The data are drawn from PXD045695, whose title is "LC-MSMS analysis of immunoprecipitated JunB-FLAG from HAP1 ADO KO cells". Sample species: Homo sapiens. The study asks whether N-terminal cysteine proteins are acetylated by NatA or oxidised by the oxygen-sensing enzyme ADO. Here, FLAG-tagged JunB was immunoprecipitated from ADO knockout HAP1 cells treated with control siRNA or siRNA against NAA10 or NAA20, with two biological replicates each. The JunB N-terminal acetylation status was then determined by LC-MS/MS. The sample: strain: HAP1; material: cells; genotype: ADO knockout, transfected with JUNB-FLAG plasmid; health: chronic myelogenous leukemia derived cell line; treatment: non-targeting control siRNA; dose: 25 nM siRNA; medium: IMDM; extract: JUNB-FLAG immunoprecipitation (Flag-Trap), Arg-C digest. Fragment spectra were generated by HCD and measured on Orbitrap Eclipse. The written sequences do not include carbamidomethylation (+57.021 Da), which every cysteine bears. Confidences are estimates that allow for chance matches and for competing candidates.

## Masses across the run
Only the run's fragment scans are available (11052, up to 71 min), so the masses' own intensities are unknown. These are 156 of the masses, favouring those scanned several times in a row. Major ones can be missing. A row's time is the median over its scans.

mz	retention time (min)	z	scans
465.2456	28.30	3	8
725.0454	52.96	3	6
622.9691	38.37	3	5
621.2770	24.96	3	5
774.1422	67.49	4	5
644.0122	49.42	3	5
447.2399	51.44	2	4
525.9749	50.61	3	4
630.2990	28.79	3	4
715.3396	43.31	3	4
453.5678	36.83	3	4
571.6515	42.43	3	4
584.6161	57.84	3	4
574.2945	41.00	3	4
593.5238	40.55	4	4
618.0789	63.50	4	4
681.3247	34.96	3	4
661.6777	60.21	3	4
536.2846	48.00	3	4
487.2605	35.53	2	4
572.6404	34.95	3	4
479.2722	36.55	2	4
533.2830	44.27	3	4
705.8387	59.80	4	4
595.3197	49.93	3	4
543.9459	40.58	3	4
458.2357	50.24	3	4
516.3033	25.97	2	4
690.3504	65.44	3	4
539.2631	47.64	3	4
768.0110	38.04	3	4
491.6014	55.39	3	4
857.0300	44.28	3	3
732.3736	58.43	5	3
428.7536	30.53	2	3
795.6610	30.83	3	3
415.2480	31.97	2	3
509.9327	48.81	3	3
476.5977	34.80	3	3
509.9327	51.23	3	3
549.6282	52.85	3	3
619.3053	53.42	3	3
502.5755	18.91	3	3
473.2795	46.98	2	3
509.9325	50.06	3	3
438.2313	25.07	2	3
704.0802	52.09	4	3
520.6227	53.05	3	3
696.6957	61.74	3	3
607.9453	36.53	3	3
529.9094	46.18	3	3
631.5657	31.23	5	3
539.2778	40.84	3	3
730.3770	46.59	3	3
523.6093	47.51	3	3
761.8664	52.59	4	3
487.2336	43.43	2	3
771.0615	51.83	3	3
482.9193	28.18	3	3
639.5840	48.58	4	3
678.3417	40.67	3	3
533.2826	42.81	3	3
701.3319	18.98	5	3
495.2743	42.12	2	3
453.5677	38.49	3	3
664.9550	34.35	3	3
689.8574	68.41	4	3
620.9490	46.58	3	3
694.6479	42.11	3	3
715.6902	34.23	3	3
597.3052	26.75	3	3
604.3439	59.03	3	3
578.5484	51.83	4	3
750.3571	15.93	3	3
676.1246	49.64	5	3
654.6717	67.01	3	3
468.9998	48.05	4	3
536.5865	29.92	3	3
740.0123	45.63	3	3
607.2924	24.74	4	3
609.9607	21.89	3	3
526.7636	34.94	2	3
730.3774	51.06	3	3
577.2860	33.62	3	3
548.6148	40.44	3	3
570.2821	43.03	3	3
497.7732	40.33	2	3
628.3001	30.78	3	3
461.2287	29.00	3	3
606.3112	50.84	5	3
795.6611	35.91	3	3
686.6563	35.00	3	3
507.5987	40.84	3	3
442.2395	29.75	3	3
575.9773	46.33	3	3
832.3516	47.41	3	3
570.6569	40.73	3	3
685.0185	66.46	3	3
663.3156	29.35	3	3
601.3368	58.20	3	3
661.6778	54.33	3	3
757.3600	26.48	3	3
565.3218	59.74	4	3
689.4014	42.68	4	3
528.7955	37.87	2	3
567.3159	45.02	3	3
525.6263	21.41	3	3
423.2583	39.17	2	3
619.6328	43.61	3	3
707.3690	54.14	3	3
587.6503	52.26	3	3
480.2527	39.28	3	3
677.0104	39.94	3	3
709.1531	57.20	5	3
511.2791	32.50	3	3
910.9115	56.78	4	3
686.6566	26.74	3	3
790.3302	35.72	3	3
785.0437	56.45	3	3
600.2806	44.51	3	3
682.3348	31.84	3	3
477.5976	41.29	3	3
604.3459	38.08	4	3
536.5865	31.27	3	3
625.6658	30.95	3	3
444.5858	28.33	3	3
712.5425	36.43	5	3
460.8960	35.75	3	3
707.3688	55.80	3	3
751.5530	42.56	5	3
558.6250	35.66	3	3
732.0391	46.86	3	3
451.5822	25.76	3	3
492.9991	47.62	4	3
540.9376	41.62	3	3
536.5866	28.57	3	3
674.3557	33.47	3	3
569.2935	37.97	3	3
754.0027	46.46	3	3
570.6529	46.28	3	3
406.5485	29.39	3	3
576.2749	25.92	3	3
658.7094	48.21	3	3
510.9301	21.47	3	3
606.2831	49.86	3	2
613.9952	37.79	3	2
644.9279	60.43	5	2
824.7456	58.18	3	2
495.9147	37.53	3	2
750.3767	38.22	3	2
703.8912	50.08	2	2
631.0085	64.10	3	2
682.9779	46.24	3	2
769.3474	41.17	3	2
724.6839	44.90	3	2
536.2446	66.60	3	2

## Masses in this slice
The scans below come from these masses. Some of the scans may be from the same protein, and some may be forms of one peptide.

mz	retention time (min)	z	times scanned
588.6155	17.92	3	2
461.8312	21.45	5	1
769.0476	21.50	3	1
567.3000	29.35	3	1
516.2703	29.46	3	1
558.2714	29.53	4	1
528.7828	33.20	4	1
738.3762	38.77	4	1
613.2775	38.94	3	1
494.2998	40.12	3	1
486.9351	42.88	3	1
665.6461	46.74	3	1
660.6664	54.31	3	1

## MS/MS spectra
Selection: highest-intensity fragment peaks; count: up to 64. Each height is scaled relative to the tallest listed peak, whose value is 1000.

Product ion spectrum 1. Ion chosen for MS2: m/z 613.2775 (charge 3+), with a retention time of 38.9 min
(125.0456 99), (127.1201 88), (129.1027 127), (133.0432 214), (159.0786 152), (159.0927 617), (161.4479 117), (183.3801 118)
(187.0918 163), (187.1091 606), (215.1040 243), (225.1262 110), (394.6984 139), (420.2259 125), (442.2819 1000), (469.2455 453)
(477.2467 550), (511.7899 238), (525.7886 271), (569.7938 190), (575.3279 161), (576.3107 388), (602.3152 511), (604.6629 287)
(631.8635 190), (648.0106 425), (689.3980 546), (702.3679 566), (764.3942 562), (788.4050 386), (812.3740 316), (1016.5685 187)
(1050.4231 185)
Peak labels: 442.2819 y4 | 159.0927 imm. W | 187.1091 a2 | 602.3152 y5 | 788.4050 y6 | 812.3740 y14++ | 215.1040 b2 | 133.0432 imm. C(cam) | 1050.4231 b10 | 394.6984 y6++
Candidate: DVTAKGSCACWCPLGR - very likely

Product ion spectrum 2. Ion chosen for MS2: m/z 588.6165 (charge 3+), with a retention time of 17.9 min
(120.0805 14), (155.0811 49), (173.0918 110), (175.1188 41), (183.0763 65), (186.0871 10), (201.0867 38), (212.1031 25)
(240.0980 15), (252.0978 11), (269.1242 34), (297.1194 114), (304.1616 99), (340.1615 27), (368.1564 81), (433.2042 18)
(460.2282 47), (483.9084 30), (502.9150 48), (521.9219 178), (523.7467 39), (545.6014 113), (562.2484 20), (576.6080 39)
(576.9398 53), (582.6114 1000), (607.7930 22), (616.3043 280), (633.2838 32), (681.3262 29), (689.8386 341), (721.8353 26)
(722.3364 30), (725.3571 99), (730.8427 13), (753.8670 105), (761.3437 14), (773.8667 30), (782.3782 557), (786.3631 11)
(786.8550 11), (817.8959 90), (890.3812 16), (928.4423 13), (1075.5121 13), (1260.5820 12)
Peak labels: 582.6114 precursor-H2O+++ | 782.3782 y14++ | 689.8386 y11++ | 616.3043 y10++ | 521.9219 y14+++ | 297.1194 b4-H2O | 545.6014 y15+++ | 173.0918 a2 | 753.8670 y13++ | 725.3571 y12++ | 304.1616 y2 | 817.8959 y15++ | 368.1564 b5-H2O | 183.0763 b2-H2O | 502.9150 y13+++ | 175.1188 y1 | 523.7467 y8++ | 201.0867 b2 | 633.2838 y5 | 722.3364 b14-H2O++ isotope | 773.8667 y14-NH3++ | 681.3262 y11-NH3++ | 721.8353 b14-H2O++ | 607.7930 y10-NH3++ | 562.2484 y4 | 433.2042 y3 | 890.3812 y7 | 240.0980 b3-H2O | 761.3437 y6 | 120.0805 imm. F | 730.8427 b14++ | 786.8550 b15-NH3++ | 786.3631 b15-H2O++ | 186.0871 internal-AGG
Candidate: EAGGAFGKREQAEEER - near certain

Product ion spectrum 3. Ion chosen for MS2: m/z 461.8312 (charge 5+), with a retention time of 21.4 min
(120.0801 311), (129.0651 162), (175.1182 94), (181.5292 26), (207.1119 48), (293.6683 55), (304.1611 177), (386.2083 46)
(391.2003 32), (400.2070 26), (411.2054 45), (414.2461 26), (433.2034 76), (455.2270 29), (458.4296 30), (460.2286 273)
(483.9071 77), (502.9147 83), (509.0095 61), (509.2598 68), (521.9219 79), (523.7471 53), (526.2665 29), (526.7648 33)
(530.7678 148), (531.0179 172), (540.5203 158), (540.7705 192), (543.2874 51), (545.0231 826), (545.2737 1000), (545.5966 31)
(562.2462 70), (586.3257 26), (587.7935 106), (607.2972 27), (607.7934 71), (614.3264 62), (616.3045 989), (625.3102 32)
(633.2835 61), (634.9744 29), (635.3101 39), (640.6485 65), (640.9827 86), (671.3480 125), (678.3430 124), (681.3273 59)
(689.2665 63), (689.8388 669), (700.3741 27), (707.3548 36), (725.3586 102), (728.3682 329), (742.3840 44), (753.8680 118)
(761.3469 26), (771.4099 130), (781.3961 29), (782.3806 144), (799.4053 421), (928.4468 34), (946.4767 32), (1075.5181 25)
Compared with scan 2, this peptide measures about 541.29 Da heavier. Shared peaks include that scan's y10++, y11++, y12++, y13++, y13+++, y14++, y14+++ and y15+++. Shifted by that mass: that scan's b2 to 742.3840 (b8 here).
Peak labels: 616.3045 y10++ | 689.8388 y11++ | 799.4053 b9 | 120.0801 imm. F | 460.2286 y11+++ | 304.1611 y2 | 129.0651 b2 | 782.3806 y14++ | 771.4099 a9 | 671.3480 b7 | 678.3430 y18+++ | 753.8680 y13++ | 587.7935 y9++ | 725.3586 y12++ | 175.1182 y1 | 640.9827 y17+++ isotope | 502.9147 y13+++ | 521.9219 y14+++ | 483.9071 y12+++ | 433.2034 y3 | 607.7934 y10-NH3++ | 562.2462 y4 | 640.6485 y17+++ | 633.2835 y5 | 681.3273 y11-NH3++ | 523.7471 y8++ | 411.2054 y10+++ | 742.3840 b8 | 707.3548 y19+++ | 928.4468 b19-NH3++ | 391.2003 b9-H2O++ | 545.5966 y15+++ | 458.4296 precursor-NH3^5 | 781.3961 b9-H2O | 455.2270 b11-H2O++ | 607.2972 y10-H2O++ | 761.3469 y6 | 414.2461 internal-KRE | 400.2070 b9++
Candidate: GAGSIREAGGAFGKREQAEEER - near certain

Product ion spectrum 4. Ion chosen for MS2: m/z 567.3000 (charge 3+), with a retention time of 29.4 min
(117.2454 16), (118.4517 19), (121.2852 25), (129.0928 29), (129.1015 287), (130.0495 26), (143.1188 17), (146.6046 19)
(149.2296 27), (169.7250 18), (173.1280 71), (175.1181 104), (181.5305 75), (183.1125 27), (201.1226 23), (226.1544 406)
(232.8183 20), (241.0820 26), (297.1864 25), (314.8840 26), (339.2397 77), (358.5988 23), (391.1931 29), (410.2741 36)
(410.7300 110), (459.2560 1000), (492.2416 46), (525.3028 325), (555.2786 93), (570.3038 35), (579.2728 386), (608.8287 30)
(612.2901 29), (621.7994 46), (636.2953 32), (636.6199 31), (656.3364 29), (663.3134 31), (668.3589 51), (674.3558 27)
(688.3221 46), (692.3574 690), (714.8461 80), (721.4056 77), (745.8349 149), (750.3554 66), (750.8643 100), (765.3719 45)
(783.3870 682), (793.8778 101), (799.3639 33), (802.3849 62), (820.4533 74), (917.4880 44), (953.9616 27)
Peak labels: 459.2560 y8++ | 692.3574 y6 | 783.3870 b7 | 226.1544 internal-PK | 579.2728 y5 | 525.3028 internal-PKAID | 410.7300 y7++ | 175.1181 y1 | 555.2786 b5 | 721.4056 y13++ | 339.2397 internal-PKL | 820.4533 y7 | 173.1280 internal-LS-CO | 668.3589 b6 | 492.2416 y4 | 765.3719 b7-H2O | 410.2741 internal-PKAI | 608.8287 y11++ | 391.1931 y3 | 183.1125 internal-LS-H2O | 130.0495 b1 | 241.0820 b2-H2O | 201.1226 internal-LS
Candidate: [+42.0106]-SEPKAIDPKLSTTDR - near certain

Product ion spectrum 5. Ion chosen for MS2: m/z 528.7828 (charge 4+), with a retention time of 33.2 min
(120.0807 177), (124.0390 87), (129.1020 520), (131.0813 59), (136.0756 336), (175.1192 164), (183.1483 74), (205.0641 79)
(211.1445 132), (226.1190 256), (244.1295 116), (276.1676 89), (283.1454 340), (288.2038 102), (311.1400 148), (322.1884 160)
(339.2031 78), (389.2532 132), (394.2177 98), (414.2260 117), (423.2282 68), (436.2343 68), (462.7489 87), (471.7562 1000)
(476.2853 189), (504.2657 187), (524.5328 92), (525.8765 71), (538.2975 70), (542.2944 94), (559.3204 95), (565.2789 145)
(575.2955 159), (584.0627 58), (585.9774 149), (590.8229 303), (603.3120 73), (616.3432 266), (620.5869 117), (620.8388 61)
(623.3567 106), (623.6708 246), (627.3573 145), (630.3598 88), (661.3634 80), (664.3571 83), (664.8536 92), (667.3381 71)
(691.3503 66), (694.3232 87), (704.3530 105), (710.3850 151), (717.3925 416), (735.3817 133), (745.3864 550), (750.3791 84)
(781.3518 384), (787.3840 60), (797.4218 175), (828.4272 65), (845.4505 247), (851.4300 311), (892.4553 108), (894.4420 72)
Peak labels: 745.3864 b15++ | 590.8229 y11++ | 226.1190 b2-H2O | 623.6708 y18+++ | 476.2853 y4 | 120.0807 imm. F | 797.4218 y7 | 175.1192 y1 | 575.2955 b17+++ | 710.3850 y6 | 585.9774 y17+++ | 389.2532 y3 | 244.1295 b2 | 623.3567 y5 | 394.2177 y11+++ | 542.2944 y10++ | 664.8536 y12++ isotope | 524.5328 precursor-NH3++++ | 276.1676 y2 | 750.3791 y14++ | 664.3571 y12++ | 339.2031 b3-H2O
Candidate: DKLGAKGDFPTGKSSFSITR - near certain
Another precursor seems to contribute: EKNGVYISEENFR [z=3] - 322.1884 y2 | 436.2343 y3 | 565.2789 y4 | 694.3232 y5 | 781.3518 y6 | 894.4420 y7

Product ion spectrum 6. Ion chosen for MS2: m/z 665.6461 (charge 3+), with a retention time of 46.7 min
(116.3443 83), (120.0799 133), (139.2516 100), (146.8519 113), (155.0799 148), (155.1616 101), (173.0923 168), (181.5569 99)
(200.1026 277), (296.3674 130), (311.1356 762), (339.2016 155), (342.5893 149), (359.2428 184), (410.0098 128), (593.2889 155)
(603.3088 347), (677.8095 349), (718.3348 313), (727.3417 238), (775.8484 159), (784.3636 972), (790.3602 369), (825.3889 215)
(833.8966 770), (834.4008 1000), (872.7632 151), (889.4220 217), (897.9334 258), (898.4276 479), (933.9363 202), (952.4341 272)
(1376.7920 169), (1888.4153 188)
Peak labels: 834.4008 y14++ isotope | 784.3636 y13++ | 833.8966 y14++ | 311.1356 b3-H2O | 898.4276 y15++ isotope | 677.8095 y11++ | 603.3088 y5 | 718.3348 y6 | 200.1026 internal-AQ | 952.4341 y8 | 897.9334 y15++ | 727.3417 y12++ | 889.4220 y15-NH3++ | 825.3889 y14-NH3++ | 359.2428 y3 | 173.0923 a2 | 775.8484 y13-NH3++ | 120.0799 imm. F
Candidate: EAQVNVRMDSFDEDLAR - near certain

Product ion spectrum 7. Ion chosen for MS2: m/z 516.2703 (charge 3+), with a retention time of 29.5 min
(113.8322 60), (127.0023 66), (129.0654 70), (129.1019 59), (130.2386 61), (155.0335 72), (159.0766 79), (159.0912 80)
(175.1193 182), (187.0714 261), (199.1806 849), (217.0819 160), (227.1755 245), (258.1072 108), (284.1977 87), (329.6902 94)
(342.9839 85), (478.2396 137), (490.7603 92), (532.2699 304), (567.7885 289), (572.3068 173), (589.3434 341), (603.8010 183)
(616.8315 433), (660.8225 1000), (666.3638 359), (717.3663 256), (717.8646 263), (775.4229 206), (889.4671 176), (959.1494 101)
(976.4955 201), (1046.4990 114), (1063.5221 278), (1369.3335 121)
Peak labels: 660.8225 y12++ | 199.1806 a2 | 589.3434 y5 | 532.2699 y9++ | 567.7885 y10++ | 1063.5221 y9 | 717.8646 y13++ isotope | 187.0714 internal-GE | 717.3663 y13++ | 227.1755 b2 | 775.4229 y6 | 976.4955 y8 | 175.1193 y1 | 889.4671 y7 | 1046.4990 y9-NH3 | 258.1072 internal-GEA | 284.1977 b3 | 159.0912 imm. W | 159.0766 internal-AS
Candidate: LLGEASSNWSQAKR - near certain

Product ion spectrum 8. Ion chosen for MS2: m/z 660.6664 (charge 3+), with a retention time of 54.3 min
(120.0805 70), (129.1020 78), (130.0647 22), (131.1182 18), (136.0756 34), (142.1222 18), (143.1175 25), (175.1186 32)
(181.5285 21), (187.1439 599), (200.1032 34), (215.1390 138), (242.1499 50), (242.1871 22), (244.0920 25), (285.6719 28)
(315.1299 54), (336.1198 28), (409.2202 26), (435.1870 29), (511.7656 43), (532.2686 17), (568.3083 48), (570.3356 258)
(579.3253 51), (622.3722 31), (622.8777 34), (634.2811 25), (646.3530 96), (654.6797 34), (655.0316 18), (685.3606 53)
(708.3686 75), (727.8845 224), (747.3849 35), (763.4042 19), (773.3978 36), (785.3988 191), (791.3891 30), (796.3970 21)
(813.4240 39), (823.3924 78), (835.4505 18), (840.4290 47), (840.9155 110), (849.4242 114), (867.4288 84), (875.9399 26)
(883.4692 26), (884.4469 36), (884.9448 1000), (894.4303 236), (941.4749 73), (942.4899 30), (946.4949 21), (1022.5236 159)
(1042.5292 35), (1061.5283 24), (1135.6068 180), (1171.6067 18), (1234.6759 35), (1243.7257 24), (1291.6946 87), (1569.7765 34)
Peak labels: 570.3356 y5 | 867.4288 y8-NH3 | 941.4749 y9 | 120.0805 imm. F | 685.3606 y6 | 242.1499 b2 | 813.4240 y7 | 884.4469 y8 | 1042.5292 y10 | 136.0756 imm. Y | 175.1186 y1 | 791.3891 b7 | 285.6719 y5++ | 796.3970 y7-NH3
Candidate: LQEYGSIFTGAQDPGLQR - near certain

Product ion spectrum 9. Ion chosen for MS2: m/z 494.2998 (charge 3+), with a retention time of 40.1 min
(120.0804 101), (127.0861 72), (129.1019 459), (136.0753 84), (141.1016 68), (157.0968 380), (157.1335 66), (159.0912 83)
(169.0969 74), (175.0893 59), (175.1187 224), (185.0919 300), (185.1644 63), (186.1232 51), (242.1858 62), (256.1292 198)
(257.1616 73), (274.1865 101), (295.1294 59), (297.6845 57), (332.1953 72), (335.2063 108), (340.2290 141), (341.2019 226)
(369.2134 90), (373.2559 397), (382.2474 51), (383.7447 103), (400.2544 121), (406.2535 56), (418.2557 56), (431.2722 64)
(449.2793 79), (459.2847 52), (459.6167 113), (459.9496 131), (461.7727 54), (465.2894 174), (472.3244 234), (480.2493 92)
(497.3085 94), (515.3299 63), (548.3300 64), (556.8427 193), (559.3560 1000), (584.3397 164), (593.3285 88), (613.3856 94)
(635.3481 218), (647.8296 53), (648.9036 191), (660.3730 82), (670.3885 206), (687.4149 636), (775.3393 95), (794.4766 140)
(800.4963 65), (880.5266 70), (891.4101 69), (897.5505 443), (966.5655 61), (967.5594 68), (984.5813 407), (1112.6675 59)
Peak labels: 559.3560 y5 | 687.4149 y6 | 897.5505 y8 | 984.5813 y9 | 373.2559 y3 | 157.0968 a2 | 185.0919 b2 | 472.3244 y4 | 341.2019 b7++ | 175.1187 y1 | 670.3885 y6-NH3 | 256.1292 b3 | 556.8427 y10++ | 648.9036 y12++ | 465.2894 y13+++ | 584.3397 b6 | 794.4766 b8 | 400.2544 internal-ALKS | 335.2063 y6-H2O++ | 274.1865 y2 | 497.3085 b5 | 613.3856 y11++ | 369.2134 b4 | 449.2793 y8++ | 169.0969 internal-PA | 257.1616 y2-NH3 | 332.1953 b7-H2O++ | 880.5266 y8-NH3 | 967.5594 y9-NH3 | 141.1016 internal-PA-CO | 800.4963 y7 | 548.3300 y10-NH3++ | 242.1858 internal-LK | 966.5655 y9-H2O | 461.7727 b9++
Candidate: SPALKSPLQSVVVR - near certain

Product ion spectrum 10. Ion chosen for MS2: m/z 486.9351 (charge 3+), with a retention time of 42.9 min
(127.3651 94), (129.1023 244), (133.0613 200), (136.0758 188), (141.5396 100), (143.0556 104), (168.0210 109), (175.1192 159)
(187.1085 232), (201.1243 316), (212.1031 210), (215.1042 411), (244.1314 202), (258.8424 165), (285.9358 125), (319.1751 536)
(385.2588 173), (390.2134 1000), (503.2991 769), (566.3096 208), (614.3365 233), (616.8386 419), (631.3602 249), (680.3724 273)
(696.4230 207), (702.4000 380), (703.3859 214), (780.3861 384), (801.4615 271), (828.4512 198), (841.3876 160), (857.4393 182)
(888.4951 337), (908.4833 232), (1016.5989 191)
Peak labels: 390.2134 y4 | 503.2991 y5 | 319.1751 y3 | 215.1042 b2 | 702.4000 y7 | 888.4951 y9 | 680.3724 y13++ | 801.4615 y8 | 631.3602 y6 | 614.3365 y6-NH3 | 187.1085 a2 | 566.3096 y11++ | 244.1314 internal-DK | 828.4512 b8 | 1016.5989 y10 | 175.1192 y1
Candidate: VDLDKSVAQLAGSR - near certain

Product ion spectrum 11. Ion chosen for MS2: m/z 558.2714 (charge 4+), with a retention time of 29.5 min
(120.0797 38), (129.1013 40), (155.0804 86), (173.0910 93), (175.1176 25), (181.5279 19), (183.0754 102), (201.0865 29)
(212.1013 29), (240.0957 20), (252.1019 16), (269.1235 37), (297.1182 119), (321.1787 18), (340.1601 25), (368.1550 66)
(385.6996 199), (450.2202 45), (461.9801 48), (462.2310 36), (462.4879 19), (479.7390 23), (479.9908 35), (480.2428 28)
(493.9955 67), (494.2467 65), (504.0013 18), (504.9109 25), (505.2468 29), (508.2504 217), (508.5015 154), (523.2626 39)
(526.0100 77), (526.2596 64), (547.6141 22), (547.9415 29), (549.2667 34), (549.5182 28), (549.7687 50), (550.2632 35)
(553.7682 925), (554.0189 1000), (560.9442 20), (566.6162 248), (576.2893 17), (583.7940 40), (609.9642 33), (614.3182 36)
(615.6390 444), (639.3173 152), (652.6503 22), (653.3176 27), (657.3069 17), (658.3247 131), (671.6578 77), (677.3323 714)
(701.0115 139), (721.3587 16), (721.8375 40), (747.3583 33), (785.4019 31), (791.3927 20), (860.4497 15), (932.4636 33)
Compared with scan 2, the neutral mass is about 466.23 Da heavier. The peaks in common include scan 2's b2 and y1. Moved by the same mass, divided by the ion's charge: that scan's y13+++ to 658.3247 (y16+++ here), y14+++ to 677.3323 (y17+++ here), y15+++ to 701.0115 (y18+++ here).
Peak labels: 554.0189 precursor-NH3++++ | 553.7682 precursor-H2O++++ | 677.3323 y17+++ | 615.6390 y14+++ | 566.6162 y13+++ | 508.2504 y17++++ | 385.6996 y5++ | 508.5015 y17++++ isotope | 639.3173 y15+++ | 701.0115 y18+++ | 658.3247 y16+++ | 297.1182 b4-H2O | 183.0754 b2-H2O | 173.0910 a2 | 526.0100 y18++++ | 493.9955 y16++++ | 368.1550 b5-H2O | 494.2467 y16++++ isotope | 526.2596 y18++++ isotope | 450.2202 y6++ | 721.8375 b14-H2O++ | 120.0797 imm. F | 550.2632 y8++ | 505.2468 y11+++ isotope | 201.0865 b2 | 504.9109 y11+++ | 175.1176 y1 | 547.6141 y12+++ | 240.0957 b3-H2O | 321.1787 y4++
Candidate: EAGGAFGKREQAEEERYFR - near certain

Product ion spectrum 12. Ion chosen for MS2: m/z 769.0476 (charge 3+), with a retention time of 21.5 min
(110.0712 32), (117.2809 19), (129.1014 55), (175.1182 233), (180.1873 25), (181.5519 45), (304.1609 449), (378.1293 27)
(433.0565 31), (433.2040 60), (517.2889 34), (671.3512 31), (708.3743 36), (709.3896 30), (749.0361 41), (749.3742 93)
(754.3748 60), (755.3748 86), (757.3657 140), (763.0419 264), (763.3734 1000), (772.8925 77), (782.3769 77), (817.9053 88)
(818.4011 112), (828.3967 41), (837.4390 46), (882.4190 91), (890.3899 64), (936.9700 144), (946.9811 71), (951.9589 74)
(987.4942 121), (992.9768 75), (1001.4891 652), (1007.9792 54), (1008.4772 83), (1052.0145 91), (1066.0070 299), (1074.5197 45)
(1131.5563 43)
Same neutral mass as scan 3, in a different charge state and at about the same time. Shared peaks include that scan's b7, y1, y2, y3 and y14++.
Peak labels: 763.3734 precursor-NH3+++ | 1001.4891 b20++ | 304.1609 y2 | 1066.0070 b21++ | 763.0419 precursor-H2O+++ | 175.1182 y1 | 936.9700 b19++ | 818.4011 y15++ isotope | 882.4190 y16++ | 1052.0145 y19-NH3++ | 817.9053 y15++ | 772.8925 b16++ | 782.3769 y14++ | 992.9768 b20-NH3++ | 951.9589 y17-NH3++ | 890.3899 y7 | 433.2040 y3 | 1074.5197 b12 | 1131.5563 b13 | 708.3743 b15++ | 671.3512 b7
Candidate: GAGSIREAGGAFGKREQAEEER - very likely

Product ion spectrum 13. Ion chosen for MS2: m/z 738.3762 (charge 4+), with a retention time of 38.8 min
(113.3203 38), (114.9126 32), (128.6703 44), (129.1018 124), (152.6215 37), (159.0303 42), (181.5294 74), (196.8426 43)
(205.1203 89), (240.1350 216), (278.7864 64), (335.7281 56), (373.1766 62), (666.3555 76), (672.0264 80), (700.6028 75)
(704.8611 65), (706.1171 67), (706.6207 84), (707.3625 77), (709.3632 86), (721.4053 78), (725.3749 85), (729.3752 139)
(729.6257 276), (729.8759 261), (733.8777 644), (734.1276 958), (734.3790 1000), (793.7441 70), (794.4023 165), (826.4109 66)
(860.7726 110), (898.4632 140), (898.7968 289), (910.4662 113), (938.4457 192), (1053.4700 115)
Peak labels: 734.3790 precursor-NH3++++ isotope | 734.1276 precursor-NH3++++ | 733.8777 precursor-H2O++++ | 729.8759 b13++ | 129.1018 b2++ | 910.4662 y15++
Candidate: KKPSTEEAIM[+15.9949]MPVILKEQCMTEGKR - long shot or KKPSTEEAIMM[+15.9949]PVILKEQCMTEGKR - long shot

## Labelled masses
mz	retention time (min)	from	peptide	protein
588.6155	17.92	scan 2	EAGGAFGKREQAEEER	ATP5IF1
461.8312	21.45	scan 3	GAGSIREAGGAFGKREQAEEER	ATP5IF1
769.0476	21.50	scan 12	GAGSIREAGGAFGKREQAEEER	ATP5IF1
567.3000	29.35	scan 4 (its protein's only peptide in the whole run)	[+42.0106]-SEPKAIDPKLSTTDR	PPP3CA (rests on one peptide)
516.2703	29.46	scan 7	LLGEASSNWSQAKR	PLEKHO1
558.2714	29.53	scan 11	EAGGAFGKREQAEEERYFR	ATP5IF1
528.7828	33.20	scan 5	DKLGAKGDFPTGKSSFSITR	THRAP3
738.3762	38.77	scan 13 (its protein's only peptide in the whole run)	KKPSTEEAIM[+15.9949]MPVILKEQCMTEGKR (only a guess)	CCNB3, if the peptide is right (rests on one peptide)
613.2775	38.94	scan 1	DVTAKGSCACWCPLGR	UNC13B
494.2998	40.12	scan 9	SPALKSPLQSVVVR	THRAP3
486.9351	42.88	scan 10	VDLDKSVAQLAGSR	PLEKHO1
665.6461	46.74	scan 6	EAQVNVRMDSFDEDLAR	THRAP3
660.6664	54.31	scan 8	LQEYGSIFTGAQDPGLQR	WASH2P (or a close relative)

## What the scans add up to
- Scans 2, 3, 11 and 12: 3 peptides of ATPase inhibitor, mitochondrial (ATP5IF1, Q9UII2). These scans cover residues 36-60 of its 106 residues.
- Scans 5, 6 and 9: 3 peptides of Thyroid hormone receptor-associated protein 3 (THRAP3, Q9Y2W1). These scans cover residues 248-261 and 546-582 of its 955 residues.
- Scans 7 and 10: 2 peptides of Pleckstrin homology domain-containing family O member 1 (PLEKHO1, Q53GL0). These scans cover residues 209-222 and 358-371 of its 409 residues.